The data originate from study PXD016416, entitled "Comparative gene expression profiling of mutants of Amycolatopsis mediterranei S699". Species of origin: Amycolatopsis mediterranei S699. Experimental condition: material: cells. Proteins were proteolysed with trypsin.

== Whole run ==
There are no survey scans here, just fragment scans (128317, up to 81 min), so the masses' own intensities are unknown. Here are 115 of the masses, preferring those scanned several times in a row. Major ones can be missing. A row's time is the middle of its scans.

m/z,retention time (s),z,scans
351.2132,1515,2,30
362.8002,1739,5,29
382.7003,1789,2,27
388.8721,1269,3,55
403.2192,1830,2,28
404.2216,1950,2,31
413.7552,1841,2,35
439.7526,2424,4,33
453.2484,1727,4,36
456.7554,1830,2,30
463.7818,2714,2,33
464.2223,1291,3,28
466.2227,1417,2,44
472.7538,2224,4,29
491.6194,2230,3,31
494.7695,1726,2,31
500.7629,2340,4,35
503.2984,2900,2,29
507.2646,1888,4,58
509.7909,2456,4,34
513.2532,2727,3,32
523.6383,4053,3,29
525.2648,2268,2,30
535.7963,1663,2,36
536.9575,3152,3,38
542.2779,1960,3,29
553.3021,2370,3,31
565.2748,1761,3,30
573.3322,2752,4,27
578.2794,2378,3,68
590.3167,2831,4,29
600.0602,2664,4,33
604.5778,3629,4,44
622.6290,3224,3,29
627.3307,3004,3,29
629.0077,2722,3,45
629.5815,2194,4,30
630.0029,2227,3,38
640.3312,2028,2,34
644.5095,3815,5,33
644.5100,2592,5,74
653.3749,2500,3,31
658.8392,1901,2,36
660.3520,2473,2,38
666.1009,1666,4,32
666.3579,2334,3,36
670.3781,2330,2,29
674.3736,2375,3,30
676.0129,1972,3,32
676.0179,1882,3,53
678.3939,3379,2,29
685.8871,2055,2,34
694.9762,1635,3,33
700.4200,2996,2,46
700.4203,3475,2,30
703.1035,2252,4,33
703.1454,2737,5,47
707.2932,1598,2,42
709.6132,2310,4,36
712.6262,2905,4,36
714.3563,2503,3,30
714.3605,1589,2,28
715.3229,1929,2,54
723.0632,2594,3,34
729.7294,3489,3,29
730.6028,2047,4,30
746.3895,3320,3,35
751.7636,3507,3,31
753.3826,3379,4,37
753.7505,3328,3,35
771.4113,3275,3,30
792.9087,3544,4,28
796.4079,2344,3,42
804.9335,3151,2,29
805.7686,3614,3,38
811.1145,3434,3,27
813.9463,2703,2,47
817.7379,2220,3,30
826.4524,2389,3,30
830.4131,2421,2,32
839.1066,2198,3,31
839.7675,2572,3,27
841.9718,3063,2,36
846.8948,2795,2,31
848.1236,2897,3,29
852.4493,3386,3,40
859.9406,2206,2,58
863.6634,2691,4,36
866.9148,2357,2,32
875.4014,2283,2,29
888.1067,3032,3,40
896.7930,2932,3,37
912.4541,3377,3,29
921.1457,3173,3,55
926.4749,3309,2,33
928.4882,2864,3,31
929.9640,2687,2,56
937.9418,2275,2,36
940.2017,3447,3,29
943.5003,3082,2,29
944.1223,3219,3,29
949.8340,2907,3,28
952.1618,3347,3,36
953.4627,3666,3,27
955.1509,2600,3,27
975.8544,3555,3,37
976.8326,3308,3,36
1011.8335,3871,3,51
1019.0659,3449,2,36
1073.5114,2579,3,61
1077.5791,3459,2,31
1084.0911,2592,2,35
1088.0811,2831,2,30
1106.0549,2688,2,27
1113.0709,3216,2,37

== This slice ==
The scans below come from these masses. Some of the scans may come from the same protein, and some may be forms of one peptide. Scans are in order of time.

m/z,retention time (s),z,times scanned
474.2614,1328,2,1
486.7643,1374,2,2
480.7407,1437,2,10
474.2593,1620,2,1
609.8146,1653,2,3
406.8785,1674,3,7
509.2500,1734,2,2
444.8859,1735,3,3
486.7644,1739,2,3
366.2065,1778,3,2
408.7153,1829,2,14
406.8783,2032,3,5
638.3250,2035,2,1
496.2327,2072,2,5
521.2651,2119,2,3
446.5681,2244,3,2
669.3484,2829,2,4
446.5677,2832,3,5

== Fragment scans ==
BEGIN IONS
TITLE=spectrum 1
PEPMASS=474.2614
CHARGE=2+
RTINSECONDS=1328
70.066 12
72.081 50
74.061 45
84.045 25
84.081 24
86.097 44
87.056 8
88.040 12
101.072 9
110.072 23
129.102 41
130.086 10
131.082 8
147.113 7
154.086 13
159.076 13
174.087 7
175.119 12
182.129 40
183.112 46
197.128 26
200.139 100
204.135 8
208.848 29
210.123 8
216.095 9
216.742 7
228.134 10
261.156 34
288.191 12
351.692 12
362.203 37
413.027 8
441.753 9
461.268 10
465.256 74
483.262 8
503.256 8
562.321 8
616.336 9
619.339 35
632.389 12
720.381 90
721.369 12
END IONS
Labelled peaks:
Imm-V 72.081
Imm-T 74.061
Imm-Q-NH3 84.045
Imm-K-NH3 84.081
a1 101.072
y1-H2O 129.102
y1-NH3 130.086
internal TG-CO 131.082
y1 147.113
internal TG 159.076
a2 200.139
y2 204.135
b2-H2O 210.123
b2 228.134
y3 261.156
y8-H2O++ 351.692
y4 362.203
y5 461.268
parent-H2O++ 465.256
y6 562.321
y7 619.339
y8 720.381
Proposed sequence: QVTGTVTGGK, confident, 99%
Source protein: ABC transporter substrate-binding protein (RAM_36760, A0A9R0UCE6)

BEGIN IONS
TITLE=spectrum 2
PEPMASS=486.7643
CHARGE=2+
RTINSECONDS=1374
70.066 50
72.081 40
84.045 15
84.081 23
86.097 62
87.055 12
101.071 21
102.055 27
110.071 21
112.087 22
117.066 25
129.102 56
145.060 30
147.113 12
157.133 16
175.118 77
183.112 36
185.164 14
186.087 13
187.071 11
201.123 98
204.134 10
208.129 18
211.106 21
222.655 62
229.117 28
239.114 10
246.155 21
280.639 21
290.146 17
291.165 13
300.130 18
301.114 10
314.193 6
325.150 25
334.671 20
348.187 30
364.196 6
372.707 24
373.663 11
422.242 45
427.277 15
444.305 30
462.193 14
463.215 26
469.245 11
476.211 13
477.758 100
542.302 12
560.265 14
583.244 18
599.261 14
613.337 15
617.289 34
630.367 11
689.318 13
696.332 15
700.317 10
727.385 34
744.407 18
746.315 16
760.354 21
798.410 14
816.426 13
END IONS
Labelled peaks:
Imm-V 72.081
Imm-E-H2O 84.045
Imm-L/I 86.097
Imm-N 87.055
a1 102.055
Imm-R-NH3 112.087
y1 175.118
internal NA 186.087
internal AD 187.071
a2 201.123
b2-H2O 211.106
b2 229.117
internal NAD 301.114
y2-NH3 314.193
b3-H2O 325.150
y6-NH3++ 364.196
y6++ 372.707
y7++ 422.242
y3-NH3 427.277
y3 444.305
parent-H2O++ 477.758
y4-NH3 542.302
y5-NH3 613.337
y5 630.367
y6-NH3 727.385
y6 744.407
b7 798.410
Proposed sequence: EVNADIRR, confident, 98%
Source protein: Small ribosomal subunit protein uS13 (rpsM, A0A9R0NRE2)

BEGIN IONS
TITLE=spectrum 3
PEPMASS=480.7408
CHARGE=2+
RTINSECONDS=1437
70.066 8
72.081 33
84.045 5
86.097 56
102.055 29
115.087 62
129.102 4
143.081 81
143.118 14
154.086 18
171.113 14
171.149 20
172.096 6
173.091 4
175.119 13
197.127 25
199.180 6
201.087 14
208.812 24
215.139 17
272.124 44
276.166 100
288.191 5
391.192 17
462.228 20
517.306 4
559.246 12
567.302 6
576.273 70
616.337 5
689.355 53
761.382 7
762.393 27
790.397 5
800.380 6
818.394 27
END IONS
Labelled peaks:
Imm-E-H2O 84.045
Imm-L/I 86.097
Imm-E 102.055
a2 115.087
b2 143.081
internal AE-CO 173.091
y1 175.119
internal AE 201.087
b3 272.124
y2 276.166
y3 391.192
y4 462.228
y5-NH3 559.246
y5 576.273
y6 689.355
y7-H2O 800.380
y7 818.394
Proposed sequence: AAELNADTR, confident, 99%
Source protein: Small ribosomal subunit protein uS13 (rpsM, A0A9R0NRE2)

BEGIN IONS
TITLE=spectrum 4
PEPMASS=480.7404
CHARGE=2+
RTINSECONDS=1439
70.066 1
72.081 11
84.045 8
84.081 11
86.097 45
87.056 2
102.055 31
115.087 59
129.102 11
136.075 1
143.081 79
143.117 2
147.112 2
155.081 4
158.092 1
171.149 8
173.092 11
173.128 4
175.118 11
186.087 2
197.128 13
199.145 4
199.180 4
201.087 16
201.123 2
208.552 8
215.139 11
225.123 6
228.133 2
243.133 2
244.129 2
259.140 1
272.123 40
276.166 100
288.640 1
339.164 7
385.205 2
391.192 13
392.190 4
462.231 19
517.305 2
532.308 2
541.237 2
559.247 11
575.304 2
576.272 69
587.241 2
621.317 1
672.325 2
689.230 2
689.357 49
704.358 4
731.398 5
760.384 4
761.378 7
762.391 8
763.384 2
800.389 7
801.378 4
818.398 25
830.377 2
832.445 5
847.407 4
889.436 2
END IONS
The same precursor as scan 3 and at about the same time. The peaks in common include that scan's b3, y1, y2, y3, y4, y5, y6 and y7.
Labelled peaks:
Imm-E-H2O 84.045
Imm-L/I 86.097
Imm-N 87.056
Imm-E 102.055
a2 115.087
b2 143.081
y1-NH3 158.092
internal AE-CO 173.092
y1 175.118
internal NA 186.087
internal AE 201.087
internal EL-CO 215.139
internal EL-H2O 225.123
internal LN 228.133
internal EL 243.133
a3 244.129
y2-NH3 259.140
b3 272.123
y2 276.166
y5++ 288.640
b4 385.205
y3 391.192
y4 462.231
y5-NH3 559.247
y5 576.272
y6-NH3 672.325
y6 689.357
y7-H2O 800.389
y7-NH3 801.378
y7 818.398
y8 889.436
Proposed sequence: AAELNADTR, confident, 99%
Source protein: Small ribosomal subunit protein uS13 (rpsM, A0A9R0NRE2)

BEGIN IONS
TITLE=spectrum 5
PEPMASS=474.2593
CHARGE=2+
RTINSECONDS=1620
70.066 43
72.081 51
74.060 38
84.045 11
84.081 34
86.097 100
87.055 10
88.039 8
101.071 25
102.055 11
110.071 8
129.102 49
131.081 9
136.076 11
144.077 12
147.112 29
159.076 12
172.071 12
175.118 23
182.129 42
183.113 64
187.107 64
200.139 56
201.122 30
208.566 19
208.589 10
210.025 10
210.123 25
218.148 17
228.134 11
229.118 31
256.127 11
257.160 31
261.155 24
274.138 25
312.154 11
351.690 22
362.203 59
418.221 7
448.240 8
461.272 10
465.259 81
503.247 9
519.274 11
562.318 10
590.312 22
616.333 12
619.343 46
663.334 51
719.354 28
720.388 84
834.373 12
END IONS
Same precursor as scan 1, but 5 min later. Recurring here: scan 1's b2, y1, y3, y4, y5, y6, y7 and y8.
Labelled peaks:
Imm-V 72.081
Imm-T 74.060
Imm-Q-NH3 84.045
Imm-K-NH3 84.081
a1 101.071
y1-H2O 129.102
internal TG-CO 131.081
y1 147.112
internal TG 159.076
internal VT-H2O 183.113
y2-NH3 187.107
a2 200.139
internal VT 201.122
b2-H2O 210.123
b2 228.134
y3 261.155
b3-NH3 312.154
y8-H2O++ 351.690
y4 362.203
y5 461.272
parent-H2O++ 465.259
y6 562.318
y7 619.343
y8 720.388
Proposed sequence: QVTGTVTGGK, fairly confident, 90%
Source protein: ABC transporter substrate-binding protein (RAM_36760, A0A9R0UCE6)

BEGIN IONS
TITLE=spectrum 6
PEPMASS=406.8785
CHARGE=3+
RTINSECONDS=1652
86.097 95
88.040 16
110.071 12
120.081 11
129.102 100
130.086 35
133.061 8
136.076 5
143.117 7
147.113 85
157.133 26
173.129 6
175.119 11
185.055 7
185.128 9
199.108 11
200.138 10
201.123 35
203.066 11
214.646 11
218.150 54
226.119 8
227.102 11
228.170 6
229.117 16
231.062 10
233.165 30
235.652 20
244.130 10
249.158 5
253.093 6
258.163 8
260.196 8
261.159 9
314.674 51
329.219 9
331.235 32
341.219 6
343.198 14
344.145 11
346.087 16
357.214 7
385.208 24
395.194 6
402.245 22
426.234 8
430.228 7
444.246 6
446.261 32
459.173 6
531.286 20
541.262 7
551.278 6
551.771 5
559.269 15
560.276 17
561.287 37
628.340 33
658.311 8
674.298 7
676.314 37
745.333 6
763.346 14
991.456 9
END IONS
Labelled peaks:
Imm-L/I 86.097
Imm-D 88.040
y1-H2O 129.102
y1-NH3 130.086
y1 147.113
internal LA-CO 157.133
internal SD-H2O 185.055
internal LA 185.128
y2-H2O 200.138
y2-NH3 201.123
internal SD 203.066
y2 218.150
b2 228.170
internal DL 229.117
internal DD 231.062
internal KD 244.130
y3 331.235
b3 343.198
internal DDL 344.145
internal DDD 346.087
internal KDL 357.214
internal KDLS 444.246
y4 446.261
internal DDDL 459.173
y10-H2O++ 551.278
y10-NH3++ 551.771
y10++ 560.276
y5 561.287
y6 676.314
y7-H2O 745.333
y7 763.346
y9 991.456
Proposed sequence: VKDLSDDDLAK, confident, 99%
Source protein: Small ribosomal subunit protein uS13 (rpsM, A0A9R0NRE2)

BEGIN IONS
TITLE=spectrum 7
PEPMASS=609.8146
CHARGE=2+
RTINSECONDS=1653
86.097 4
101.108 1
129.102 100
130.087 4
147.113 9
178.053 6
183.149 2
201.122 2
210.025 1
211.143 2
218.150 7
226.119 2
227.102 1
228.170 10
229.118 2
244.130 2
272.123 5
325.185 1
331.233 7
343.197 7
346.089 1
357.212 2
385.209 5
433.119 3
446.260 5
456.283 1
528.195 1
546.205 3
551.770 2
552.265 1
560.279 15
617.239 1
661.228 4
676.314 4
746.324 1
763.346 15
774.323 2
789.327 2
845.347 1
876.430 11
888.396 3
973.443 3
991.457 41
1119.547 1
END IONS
Same neutral mass as scan 6, at another charge and at about the same time. The peaks in common include scan 6's y1, y2, y3, y4, y6, y7, y9 and y10++.
Labelled peaks:
Imm-L/I 86.097
Imm-K 101.108
y1-H2O 129.102
y1-NH3 130.087
y1 147.113
y2-NH3 201.122
b2-NH3 211.143
y2 218.150
b2 228.170
internal DL 229.118
internal KD 244.130
b3-H2O 325.185
y3 331.233
b3 343.197
internal DDD 346.089
internal KDL 357.212
internal SDDD 433.119
y4 446.260
b4 456.283
y10-NH3++ 551.770
y10++ 560.279
y6 676.314
y7-NH3 746.324
y7 763.346
y8 876.430
b8 888.396
y9-H2O 973.443
y9 991.457
y10 1119.547
Proposed sequence: VKDLSDDDLAK, confident, 99%
Source protein: Small ribosomal subunit protein uS13 (rpsM, A0A9R0NRE2)

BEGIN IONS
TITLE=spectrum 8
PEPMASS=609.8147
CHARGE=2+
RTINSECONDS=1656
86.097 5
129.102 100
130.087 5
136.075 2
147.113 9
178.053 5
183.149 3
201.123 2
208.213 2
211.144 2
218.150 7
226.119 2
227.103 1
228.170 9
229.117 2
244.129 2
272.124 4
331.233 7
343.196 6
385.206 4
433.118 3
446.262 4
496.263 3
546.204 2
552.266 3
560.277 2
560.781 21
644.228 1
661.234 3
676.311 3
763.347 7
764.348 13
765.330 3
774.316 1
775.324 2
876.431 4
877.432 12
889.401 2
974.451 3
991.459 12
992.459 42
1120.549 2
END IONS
Same precursor as scan 7 and at about the same time. Shared peaks include scan 7's y2, y3, y4, y6, y7, y8, y9 and y10++.
Labelled peaks:
Imm-L/I 86.097
y1-H2O 129.102
y1-NH3 130.087
y1 147.113
y2-NH3 201.123
b2-NH3 211.144
y2 218.150
b2 228.170
y3 331.233
b3 343.196
internal SDDD 433.118
y4 446.262
y10++ 560.277
y6 676.311
y7 763.347
y8 876.431
y9 991.459
Proposed sequence: VKDLSDDDLAK, confident, 99%
Source protein: Small ribosomal subunit protein uS13 (rpsM, A0A9R0NRE2)

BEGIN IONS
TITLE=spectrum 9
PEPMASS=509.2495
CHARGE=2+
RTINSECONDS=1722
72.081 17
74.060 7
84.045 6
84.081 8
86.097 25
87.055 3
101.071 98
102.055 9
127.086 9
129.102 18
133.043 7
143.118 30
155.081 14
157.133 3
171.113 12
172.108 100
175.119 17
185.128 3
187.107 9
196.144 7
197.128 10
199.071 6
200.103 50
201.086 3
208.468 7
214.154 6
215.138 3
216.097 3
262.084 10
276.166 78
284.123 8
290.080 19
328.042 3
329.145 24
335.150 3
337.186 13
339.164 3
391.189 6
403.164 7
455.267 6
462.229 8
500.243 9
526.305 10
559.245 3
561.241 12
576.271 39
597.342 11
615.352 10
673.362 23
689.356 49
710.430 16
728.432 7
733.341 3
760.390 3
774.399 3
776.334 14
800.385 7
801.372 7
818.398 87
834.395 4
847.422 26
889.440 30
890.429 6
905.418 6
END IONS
Compared with scan 3, this peptide measures about 57.02 Da heavier. Recurring here: that scan's y1, y2, y3, y4, y5, y6 and y7. Moved by the same mass: that scan's b2 to 200.103, b3 to 329.145.
Labelled peaks:
Imm-T 74.060
Imm-E-H2O 84.045
Imm-L/I 86.097
Imm-N 87.055
a1 101.071
Imm-E 102.055
a2 172.108
y1 175.119
b2 200.103
internal AE 201.086
y2 276.166
b3 329.145
y3 391.189
y4 462.229
parent-H2O++ 500.243
y5-NH3 559.245
y5 576.271
y6 689.356
y7-H2O 800.385
y7-NH3 801.372
y7 818.398
y8 889.440
Proposed sequence: [+57.0215]-AAELNADTR, leaning, 80%
Source protein: Small ribosomal subunit protein uS13 (rpsM, A0A9R0NRE2), if the peptide is right

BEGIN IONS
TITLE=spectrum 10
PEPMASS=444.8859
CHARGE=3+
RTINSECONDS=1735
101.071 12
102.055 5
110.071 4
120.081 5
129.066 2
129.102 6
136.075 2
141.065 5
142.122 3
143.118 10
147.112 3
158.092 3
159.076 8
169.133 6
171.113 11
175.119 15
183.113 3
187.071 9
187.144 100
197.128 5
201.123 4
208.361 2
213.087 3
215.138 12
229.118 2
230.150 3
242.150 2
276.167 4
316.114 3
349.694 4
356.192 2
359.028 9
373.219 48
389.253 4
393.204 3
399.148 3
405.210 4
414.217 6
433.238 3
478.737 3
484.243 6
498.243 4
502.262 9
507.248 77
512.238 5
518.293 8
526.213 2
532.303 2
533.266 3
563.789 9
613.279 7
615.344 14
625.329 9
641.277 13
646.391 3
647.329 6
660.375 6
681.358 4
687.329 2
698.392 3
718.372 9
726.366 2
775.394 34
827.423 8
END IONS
Labelled peaks: nothing assigned
Proposed sequence: no reliable match
A peptide near this m/z would explain some peaks: LGAEEITR/2 at m/z 444.74, with b2 171.113, y1 175.119, b3 242.150, y2 276.167, y3 389.253, y4 518.293, y6 718.372, y7 775.394

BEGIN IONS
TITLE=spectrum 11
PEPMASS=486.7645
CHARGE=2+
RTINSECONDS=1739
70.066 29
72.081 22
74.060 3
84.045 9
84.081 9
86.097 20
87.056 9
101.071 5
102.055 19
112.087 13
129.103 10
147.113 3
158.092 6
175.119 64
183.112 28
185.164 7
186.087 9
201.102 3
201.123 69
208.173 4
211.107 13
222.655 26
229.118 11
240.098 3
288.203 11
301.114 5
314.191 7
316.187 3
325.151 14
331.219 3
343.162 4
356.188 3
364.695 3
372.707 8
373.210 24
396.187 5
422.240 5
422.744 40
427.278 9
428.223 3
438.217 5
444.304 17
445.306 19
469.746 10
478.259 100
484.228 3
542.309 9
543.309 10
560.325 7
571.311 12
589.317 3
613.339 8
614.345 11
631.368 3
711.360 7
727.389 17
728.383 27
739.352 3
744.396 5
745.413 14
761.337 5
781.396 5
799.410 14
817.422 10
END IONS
The same precursor as scan 2, but 6 min later. Recurring here: scan 2's b2, y1, y3, y6++ and y7++.
Labelled peaks:
Imm-V 72.081
Imm-E-H2O 84.045
Imm-L/I 86.097
Imm-N 87.056
a1 102.055
Imm-R-NH3 112.087
y1-NH3 158.092
y1 175.119
internal NA 186.087
a2 201.123
b2-H2O 211.107
b2 229.118
internal NAD 301.114
y2-NH3 314.191
b3-H2O 325.151
y2 331.219
b3 343.162
y6++ 372.707
b4-H2O 396.187
y7++ 422.240
y3-NH3 427.278
y3 444.304
parent-NH3++ 478.259
y4-NH3 542.309
y5-NH3 613.339
y6-NH3 727.389
b7-NH3 781.396
Proposed sequence: EVNADIRR, confident, 99%
Source protein: Small ribosomal subunit protein uS13 (rpsM, A0A9R0NRE2)

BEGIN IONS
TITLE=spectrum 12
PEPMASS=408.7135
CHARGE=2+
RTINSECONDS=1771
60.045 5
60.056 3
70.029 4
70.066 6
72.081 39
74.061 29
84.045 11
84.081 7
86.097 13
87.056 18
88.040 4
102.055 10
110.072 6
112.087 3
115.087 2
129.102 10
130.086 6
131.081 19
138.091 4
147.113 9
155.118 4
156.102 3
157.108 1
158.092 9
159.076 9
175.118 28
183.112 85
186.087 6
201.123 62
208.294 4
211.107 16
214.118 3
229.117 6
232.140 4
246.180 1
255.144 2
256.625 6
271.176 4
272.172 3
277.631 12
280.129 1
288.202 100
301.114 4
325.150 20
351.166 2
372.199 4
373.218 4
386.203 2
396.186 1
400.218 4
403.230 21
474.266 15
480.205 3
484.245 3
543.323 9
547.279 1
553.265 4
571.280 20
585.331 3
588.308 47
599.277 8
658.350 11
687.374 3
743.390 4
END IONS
Against scan 2, the neutral mass is about 156.10 Da lighter. Shared peaks include scan 2's b2 and y1. Moved by the same mass: that scan's y3 to 288.202 (y2 here), y5 to 474.266 (y4 here), y6 to 588.308 (y5 here).
Labelled peaks:
Imm-V 72.081
Imm-E-H2O 84.045
Imm-L/I 86.097
Imm-N 87.056
Imm-D 88.040
a1 102.055
Imm-R-NH3 112.087
y1-H2O 157.108
y1-NH3 158.092
y1 175.118
internal NA 186.087
a2 201.123
b2-H2O 211.107
internal VN 214.118
b2 229.117
y2-NH3 271.176
y2 288.202
internal NAD 301.114
b3-H2O 325.150
y3-NH3 386.203
b4-H2O 396.186
y3 403.230
y4 474.266
y5-NH3 571.280
y5 588.308
y6 687.374
Proposed sequence: EVNADIR, confident, 99%
Source protein: Small ribosomal subunit protein uS13 (rpsM, A0A9R0NRE2)

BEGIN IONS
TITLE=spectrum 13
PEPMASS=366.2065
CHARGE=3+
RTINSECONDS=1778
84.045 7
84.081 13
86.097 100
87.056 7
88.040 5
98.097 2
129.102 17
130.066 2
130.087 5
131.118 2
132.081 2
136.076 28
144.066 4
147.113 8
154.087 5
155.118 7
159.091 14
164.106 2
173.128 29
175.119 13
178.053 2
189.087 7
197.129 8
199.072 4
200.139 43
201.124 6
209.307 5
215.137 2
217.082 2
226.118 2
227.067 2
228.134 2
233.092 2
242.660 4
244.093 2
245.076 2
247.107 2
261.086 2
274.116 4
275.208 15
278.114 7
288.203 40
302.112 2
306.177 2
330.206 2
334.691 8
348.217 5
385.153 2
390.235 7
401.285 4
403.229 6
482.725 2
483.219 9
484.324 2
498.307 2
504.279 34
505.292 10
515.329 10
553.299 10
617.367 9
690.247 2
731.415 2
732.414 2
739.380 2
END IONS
Labelled peaks: nothing assigned
Proposed sequence: unassigned

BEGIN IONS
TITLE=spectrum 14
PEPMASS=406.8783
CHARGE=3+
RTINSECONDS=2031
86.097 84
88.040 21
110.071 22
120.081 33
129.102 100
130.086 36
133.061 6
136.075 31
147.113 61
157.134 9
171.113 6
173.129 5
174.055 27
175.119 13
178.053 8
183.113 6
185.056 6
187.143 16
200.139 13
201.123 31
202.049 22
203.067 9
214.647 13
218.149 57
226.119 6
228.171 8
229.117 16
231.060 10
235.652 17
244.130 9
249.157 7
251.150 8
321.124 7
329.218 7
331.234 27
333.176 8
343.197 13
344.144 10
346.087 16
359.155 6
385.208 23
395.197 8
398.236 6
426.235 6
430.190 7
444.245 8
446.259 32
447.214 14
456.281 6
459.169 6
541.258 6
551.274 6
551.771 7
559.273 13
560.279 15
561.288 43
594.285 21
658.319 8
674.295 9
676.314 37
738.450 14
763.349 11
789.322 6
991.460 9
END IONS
The same precursor as scan 6, but 6 min later. The peaks in common include that scan's y2, y3, y4, y5, y6, y7, y9 and y10++.
Labelled peaks:
Imm-L/I 86.097
Imm-D 88.040
y1-H2O 129.102
y1-NH3 130.086
y1 147.113
internal SD-H2O 185.056
y2-H2O 200.139
y2-NH3 201.123
internal SD 203.067
y2 218.149
b2 228.171
internal DL 229.117
internal DD 231.060
internal KD 244.130
y3 331.234
b3 343.197
internal DDL 344.144
internal DDD 346.087
internal KDLS 444.245
y4 446.259
b4 456.281
internal DDDL 459.169
y10-H2O++ 551.274
y10-NH3++ 551.771
y10++ 560.279
y5 561.288
y6 676.314
y7 763.349
y9 991.460
Proposed sequence: VKDLSDDDLAK, confident, 99%
Source protein: Small ribosomal subunit protein uS13 (rpsM, A0A9R0NRE2)

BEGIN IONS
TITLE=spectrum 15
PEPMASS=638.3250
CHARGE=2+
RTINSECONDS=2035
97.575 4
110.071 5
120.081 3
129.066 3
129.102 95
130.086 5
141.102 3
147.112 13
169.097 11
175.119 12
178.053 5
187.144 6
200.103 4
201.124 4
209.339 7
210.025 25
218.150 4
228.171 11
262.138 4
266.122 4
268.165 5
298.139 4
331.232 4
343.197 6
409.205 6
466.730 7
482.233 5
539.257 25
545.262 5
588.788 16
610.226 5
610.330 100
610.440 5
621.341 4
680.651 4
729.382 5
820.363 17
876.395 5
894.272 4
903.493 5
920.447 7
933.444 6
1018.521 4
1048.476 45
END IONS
Labelled peaks:
y1-H2O 129.102
y1-NH3 130.086
y1 147.112
y2-NH3 201.124
y2 218.150
b2 228.171
y3 331.232
b3 343.197
y10++ 588.788
y7 820.363
y8 933.444
y9 1048.476
Proposed sequence: VKDLSDDD[+57.0215]LAK, doubtful, 25%; VKDLSD[+57.0215]DDLAK, doubtful, 25%; VKDLSDD[+57.0215]DLAK, doubtful, 25%
The site of the modification is ambiguous.
Source protein: Small ribosomal subunit protein uS13 (rpsM, A0A9R0NRE2), if the peptide is right

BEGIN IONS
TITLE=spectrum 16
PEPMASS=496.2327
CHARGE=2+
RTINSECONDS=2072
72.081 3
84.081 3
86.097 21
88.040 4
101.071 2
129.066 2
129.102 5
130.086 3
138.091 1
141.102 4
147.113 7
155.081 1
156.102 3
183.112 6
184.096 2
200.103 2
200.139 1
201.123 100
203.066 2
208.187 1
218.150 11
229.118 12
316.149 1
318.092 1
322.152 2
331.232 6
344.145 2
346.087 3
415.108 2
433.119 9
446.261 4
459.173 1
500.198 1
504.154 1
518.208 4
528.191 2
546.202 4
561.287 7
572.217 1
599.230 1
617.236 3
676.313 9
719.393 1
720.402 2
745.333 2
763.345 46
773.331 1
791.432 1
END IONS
Relative to scan 14, the neutral mass is about 227.16 Da lighter. Recurring here: that scan's y1, y2, y3, y4, y5, y6 and y7. Moved by the same mass: that scan's b4 to 229.118 (b2 here).
Labelled peaks:
Imm-K-NH3 84.081
Imm-L/I 86.097
a1 88.040
y1-H2O 129.102
y1-NH3 130.086
y1 147.113
y2-H2O 200.139
a2 201.123
internal SD 203.066
y2 218.150
b2 229.118
b3 316.149
internal SDD 318.092
y3 331.232
internal DDL 344.145
internal DDD 346.087
internal SDDD 433.119
y4 446.261
internal DDDL 459.173
a5 518.208
b5-H2O 528.191
b5 546.202
y5 561.287
y6 676.313
y7-H2O 745.333
y7 763.345
Proposed sequence: DLSDDDLAK, confident, 99%
Source protein: Small ribosomal subunit protein uS13 (rpsM, A0A9R0NRE2)

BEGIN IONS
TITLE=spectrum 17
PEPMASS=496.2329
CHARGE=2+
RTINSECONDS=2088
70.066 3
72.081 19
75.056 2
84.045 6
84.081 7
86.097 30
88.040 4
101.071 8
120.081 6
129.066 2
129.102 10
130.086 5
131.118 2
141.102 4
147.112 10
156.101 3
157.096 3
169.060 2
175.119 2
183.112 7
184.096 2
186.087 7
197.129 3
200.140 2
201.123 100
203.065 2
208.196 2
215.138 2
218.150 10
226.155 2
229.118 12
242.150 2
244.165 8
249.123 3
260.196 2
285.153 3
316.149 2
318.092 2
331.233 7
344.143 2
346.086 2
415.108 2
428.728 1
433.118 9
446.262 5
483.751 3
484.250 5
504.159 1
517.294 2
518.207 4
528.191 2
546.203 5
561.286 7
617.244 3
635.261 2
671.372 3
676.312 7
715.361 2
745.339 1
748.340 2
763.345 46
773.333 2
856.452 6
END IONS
The same precursor as scan 16 and at about the same time. Recurring here: scan 16's b5, y1, y2, y3, y4, y5, y6 and y7.
Labelled peaks:
Imm-K-NH3 84.081
Imm-L/I 86.097
a1 88.040
y1-H2O 129.102
y1-NH3 130.086
y1 147.112
y2-H2O 200.140
a2 201.123
internal SD 203.065
y2 218.150
b2 229.118
b3 316.149
internal SDD 318.092
y3 331.233
internal DDL 344.143
internal DDD 346.086
internal SDDD 433.118
y4 446.262
a5 518.207
b5-H2O 528.191
b5 546.203
y5 561.286
y6 676.312
y7-H2O 745.339
y7 763.345
Proposed sequence: DLSDDDLAK, confident, 99%
Source protein: Small ribosomal subunit protein uS13 (rpsM, A0A9R0NRE2)

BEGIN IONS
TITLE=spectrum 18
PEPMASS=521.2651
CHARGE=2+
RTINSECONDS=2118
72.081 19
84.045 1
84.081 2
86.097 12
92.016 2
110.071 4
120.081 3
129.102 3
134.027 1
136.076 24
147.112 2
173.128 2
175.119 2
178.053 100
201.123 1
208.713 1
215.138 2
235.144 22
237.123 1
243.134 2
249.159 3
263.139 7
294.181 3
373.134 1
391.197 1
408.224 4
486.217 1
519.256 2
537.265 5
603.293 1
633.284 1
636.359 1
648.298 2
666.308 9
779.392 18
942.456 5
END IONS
Labelled peaks:
Imm-V 72.081
Imm-E-H2O 84.045
Imm-K-NH3 84.081
Imm-L/I 86.097
Imm-F 120.081
y1-H2O 129.102
Imm-Y 136.076
y1 147.112
internal IE-CO 215.138
a2 235.144
internal IE 243.134
b2 263.139
y2 294.181
internal EEN 373.134
y3-NH3 391.197
y3 408.224
internal IEEN 486.217
y4-H2O 519.256
y4 537.265
y5-H2O 648.298
y5 666.308
y6 779.392
y7 942.456
Proposed sequence: VYIEENFK, confident, 99%
Source protein: Small ribosomal subunit protein uS13 (rpsM, A0A9R0NRE2)

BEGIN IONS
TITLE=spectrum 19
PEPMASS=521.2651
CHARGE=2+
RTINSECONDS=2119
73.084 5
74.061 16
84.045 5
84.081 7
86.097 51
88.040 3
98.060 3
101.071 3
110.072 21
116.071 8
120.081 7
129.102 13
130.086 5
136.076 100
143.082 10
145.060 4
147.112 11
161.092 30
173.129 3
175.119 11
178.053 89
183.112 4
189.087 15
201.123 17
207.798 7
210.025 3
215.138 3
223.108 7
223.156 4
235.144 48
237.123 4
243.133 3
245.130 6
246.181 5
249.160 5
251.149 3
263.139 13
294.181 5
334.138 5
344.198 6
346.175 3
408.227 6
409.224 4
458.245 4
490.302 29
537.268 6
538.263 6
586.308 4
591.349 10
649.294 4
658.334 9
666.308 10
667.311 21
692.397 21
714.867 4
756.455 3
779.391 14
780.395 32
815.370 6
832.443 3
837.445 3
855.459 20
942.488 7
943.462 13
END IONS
Same precursor as scan 18 and at about the same time. The peaks in common include scan 18's b2, y1, y2, y3, y4, y5 and y6.
Labelled peaks:
Imm-E-H2O 84.045
Imm-K-NH3 84.081
Imm-L/I 86.097
Imm-F 120.081
y1-H2O 129.102
y1-NH3 130.086
Imm-Y 136.076
y1 147.112
a2 235.144
b2-H2O 245.130
b2 263.139
y2 294.181
y3 408.227
y4 537.268
y5 666.308
y6 779.391
Proposed sequence: VYIEENFK, confident, 99%
Source protein: Small ribosomal subunit protein uS13 (rpsM, A0A9R0NRE2)

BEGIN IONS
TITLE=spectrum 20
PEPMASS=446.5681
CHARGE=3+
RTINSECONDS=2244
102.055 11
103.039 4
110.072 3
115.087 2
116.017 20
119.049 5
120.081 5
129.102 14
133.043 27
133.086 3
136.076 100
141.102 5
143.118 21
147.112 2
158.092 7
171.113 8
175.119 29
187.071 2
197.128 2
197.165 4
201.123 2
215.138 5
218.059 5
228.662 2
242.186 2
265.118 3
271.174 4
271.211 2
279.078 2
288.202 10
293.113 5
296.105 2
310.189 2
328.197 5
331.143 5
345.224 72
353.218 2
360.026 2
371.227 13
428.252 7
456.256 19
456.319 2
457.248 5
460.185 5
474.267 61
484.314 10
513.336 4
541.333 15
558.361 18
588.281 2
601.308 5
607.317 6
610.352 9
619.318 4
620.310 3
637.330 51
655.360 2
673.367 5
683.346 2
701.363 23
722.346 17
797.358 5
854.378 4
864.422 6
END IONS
Labelled peaks:
Imm-E 102.055
Imm-C(cam) 133.043
Imm-Y 136.076
internal IG-CO 143.118
y1-NH3 158.092
internal IG 171.113
y1 175.119
internal EG 187.071
internal GC[+57.0215] 218.059
b2 242.186
internal YE-CO 265.118
b5++ 271.174
y2 288.202
internal YE 293.113
y3-NH3 328.197
internal IGC[+57.0215] 331.143
y3 345.224
b3-H2O 353.218
b3 371.227
y4-H2O 456.256
a4 456.319
internal EIGC[+57.0215] 460.185
y4 474.267
b4 484.314
a5 513.336
b5 541.333
y5-H2O 619.318
y5 637.330
a6 673.367
b6-H2O 683.346
b6 701.363
y6 797.358
y7 854.378
b7 864.422
Proposed sequence: KIEIGC[+57.0215]YEGLR, confident, 99%
Source protein: Small ribosomal subunit protein uS13 (rpsM, A0A9R0NRE2)

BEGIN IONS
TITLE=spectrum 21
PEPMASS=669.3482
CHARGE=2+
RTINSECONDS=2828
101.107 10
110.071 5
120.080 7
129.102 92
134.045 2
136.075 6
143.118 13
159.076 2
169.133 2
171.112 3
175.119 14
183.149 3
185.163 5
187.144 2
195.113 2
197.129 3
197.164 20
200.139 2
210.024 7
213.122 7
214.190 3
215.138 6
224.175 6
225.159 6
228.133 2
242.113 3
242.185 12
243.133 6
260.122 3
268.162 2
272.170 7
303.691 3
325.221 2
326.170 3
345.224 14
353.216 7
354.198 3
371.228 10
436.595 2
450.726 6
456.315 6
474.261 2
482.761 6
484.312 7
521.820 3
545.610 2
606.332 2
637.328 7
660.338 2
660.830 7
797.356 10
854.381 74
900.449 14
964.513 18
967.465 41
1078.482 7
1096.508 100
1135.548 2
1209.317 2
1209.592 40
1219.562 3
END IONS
The same neutral mass as scan 20, in a different charge state, but 10 min later. Shared peaks include that scan's b3, b4, y1, y3, y4, y5, y6 and y7.
Labelled peaks:
a1 101.107
Imm-Y 136.075
internal IG-CO 143.118
internal IG 171.112
y1 175.119
a2 214.190
internal IE-CO 215.138
b2-H2O 224.175
b2-NH3 225.159
b2 242.185
internal IE 243.133
y3 345.224
b3-H2O 353.216
b3-NH3 354.198
b3 371.228
a4 456.315
y4 474.261
b4 484.312
y5 637.328
parent-H2O++ 660.338
parent-NH3++ 660.830
y6 797.356
y7 854.381
y8 967.465
y9 1096.508
y10 1209.592
Proposed sequence: KIEIGC[+57.0215]YEGLR, confident, 99%
Source protein: Small ribosomal subunit protein uS13 (rpsM, A0A9R0NRE2)

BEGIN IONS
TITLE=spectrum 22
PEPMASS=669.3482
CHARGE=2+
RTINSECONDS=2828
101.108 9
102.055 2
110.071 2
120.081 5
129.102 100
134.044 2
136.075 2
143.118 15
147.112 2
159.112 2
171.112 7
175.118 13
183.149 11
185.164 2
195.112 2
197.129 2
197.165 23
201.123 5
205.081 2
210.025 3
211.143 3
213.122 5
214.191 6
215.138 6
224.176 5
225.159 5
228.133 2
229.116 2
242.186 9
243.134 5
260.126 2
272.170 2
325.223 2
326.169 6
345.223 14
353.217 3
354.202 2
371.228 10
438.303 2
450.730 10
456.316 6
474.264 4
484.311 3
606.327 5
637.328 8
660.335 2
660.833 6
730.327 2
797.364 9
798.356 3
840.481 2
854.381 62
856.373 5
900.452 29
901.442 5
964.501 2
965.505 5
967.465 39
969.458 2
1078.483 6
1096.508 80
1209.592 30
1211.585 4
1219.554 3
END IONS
Same precursor as scan 21 and at about the same time. Recurring here: scan 21's y3, y4, y5, y6, y7, y8, y9 and y10.
Labelled peaks:
a1 101.108
Imm-E 102.055
Imm-Y 136.075
internal IG-CO 143.118
internal IG 171.112
y1 175.118
a2 214.191
internal IE-CO 215.138
b2-H2O 224.176
b2-NH3 225.159
b2 242.186
internal IE 243.134
y3 345.223
b3-H2O 353.217
b3-NH3 354.202
b3 371.228
a4 456.316
y4 474.264
b4 484.311
y5 637.328
parent-H2O++ 660.335
parent-NH3++ 660.833
y6 797.364
y7 854.381
y8 967.465
y9 1096.508
y10 1209.592
Proposed sequence: KIEIGC[+57.0215]YEGLR, confident, 99%
Source protein: Small ribosomal subunit protein uS13 (rpsM, A0A9R0NRE2)

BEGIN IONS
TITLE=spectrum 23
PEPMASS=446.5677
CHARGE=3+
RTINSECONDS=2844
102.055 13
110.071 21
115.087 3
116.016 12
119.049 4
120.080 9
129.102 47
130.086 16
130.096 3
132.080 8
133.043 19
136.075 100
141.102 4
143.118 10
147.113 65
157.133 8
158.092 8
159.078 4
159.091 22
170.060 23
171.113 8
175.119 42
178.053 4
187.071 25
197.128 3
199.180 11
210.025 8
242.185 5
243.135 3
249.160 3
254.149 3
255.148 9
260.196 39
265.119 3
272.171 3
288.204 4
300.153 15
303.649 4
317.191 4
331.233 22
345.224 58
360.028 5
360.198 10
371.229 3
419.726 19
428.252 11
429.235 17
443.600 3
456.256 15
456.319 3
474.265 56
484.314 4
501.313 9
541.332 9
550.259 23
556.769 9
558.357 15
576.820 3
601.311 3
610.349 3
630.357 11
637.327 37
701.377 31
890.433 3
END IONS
The same neutral mass as scan 21, at another charge and at about the same time. The peaks in common include scan 21's b2, b3, b4, y1, y3, y4 and y5.
Labelled peaks:
Imm-E 102.055
Imm-C(cam) 133.043
Imm-Y 136.075
y1-NH3 158.092
y1 175.119
b2 242.185
y2 288.204
internal EIG 300.153
y3 345.224
b3 371.229
y4-H2O 456.256
a4 456.319
y4 474.265
b4 484.314
b5 541.332
y5 637.327
b6 701.377
Proposed sequence: KIEIGC[+57.0215]YEGLR, confident, 99%
Source protein: Small ribosomal subunit protein uS13 (rpsM, A0A9R0NRE2)

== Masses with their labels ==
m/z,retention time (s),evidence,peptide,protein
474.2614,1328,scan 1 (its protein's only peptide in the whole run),QVTGTVTGGK,ABC transporter substrate-binding protein (A0A9R0UCE6) (rests on one peptide)
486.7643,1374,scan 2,EVNADIRR,rpsM
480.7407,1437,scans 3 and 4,AAELNADTR,rpsM
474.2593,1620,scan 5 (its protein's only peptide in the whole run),QVTGTVTGGK,ABC transporter substrate-binding protein (A0A9R0UCE6) (rests on one peptide)
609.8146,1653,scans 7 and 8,VKDLSDDDLAK,rpsM
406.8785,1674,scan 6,VKDLSDDDLAK,rpsM
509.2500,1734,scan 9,[+57.0215]-AAELNADTR (uncertain),"rpsM, if the peptide is right"
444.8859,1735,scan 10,unassigned,-
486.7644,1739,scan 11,EVNADIRR,rpsM
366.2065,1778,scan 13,unassigned,-
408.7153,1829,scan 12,EVNADIR,rpsM
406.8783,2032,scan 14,VKDLSDDDLAK,rpsM
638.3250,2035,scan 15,VKDLSDDD[+57.0215]LAK (only a guess),"rpsM, if the peptide is right"
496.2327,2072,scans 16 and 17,DLSDDDLAK,rpsM
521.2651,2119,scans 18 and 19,VYIEENFK,rpsM
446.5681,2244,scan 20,KIEIGC[+57.0215]YEGLR,rpsM
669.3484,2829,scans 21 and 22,KIEIGC[+57.0215]YEGLR,rpsM
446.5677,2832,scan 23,KIEIGC[+57.0215]YEGLR,rpsM

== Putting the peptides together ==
- Scans 2, 3, 4, 6, 7, 8, 11, 12, 14, 16, 17, 18, 19, 20, 21, 22 and 23: 7 peptides of Small ribosomal subunit protein uS13 (rpsM, A0A9R0NRE2). These scans cover residues 22-41, 44-51 and 59-77 of its 112 residues. Scans 9 and 15 may belong here too.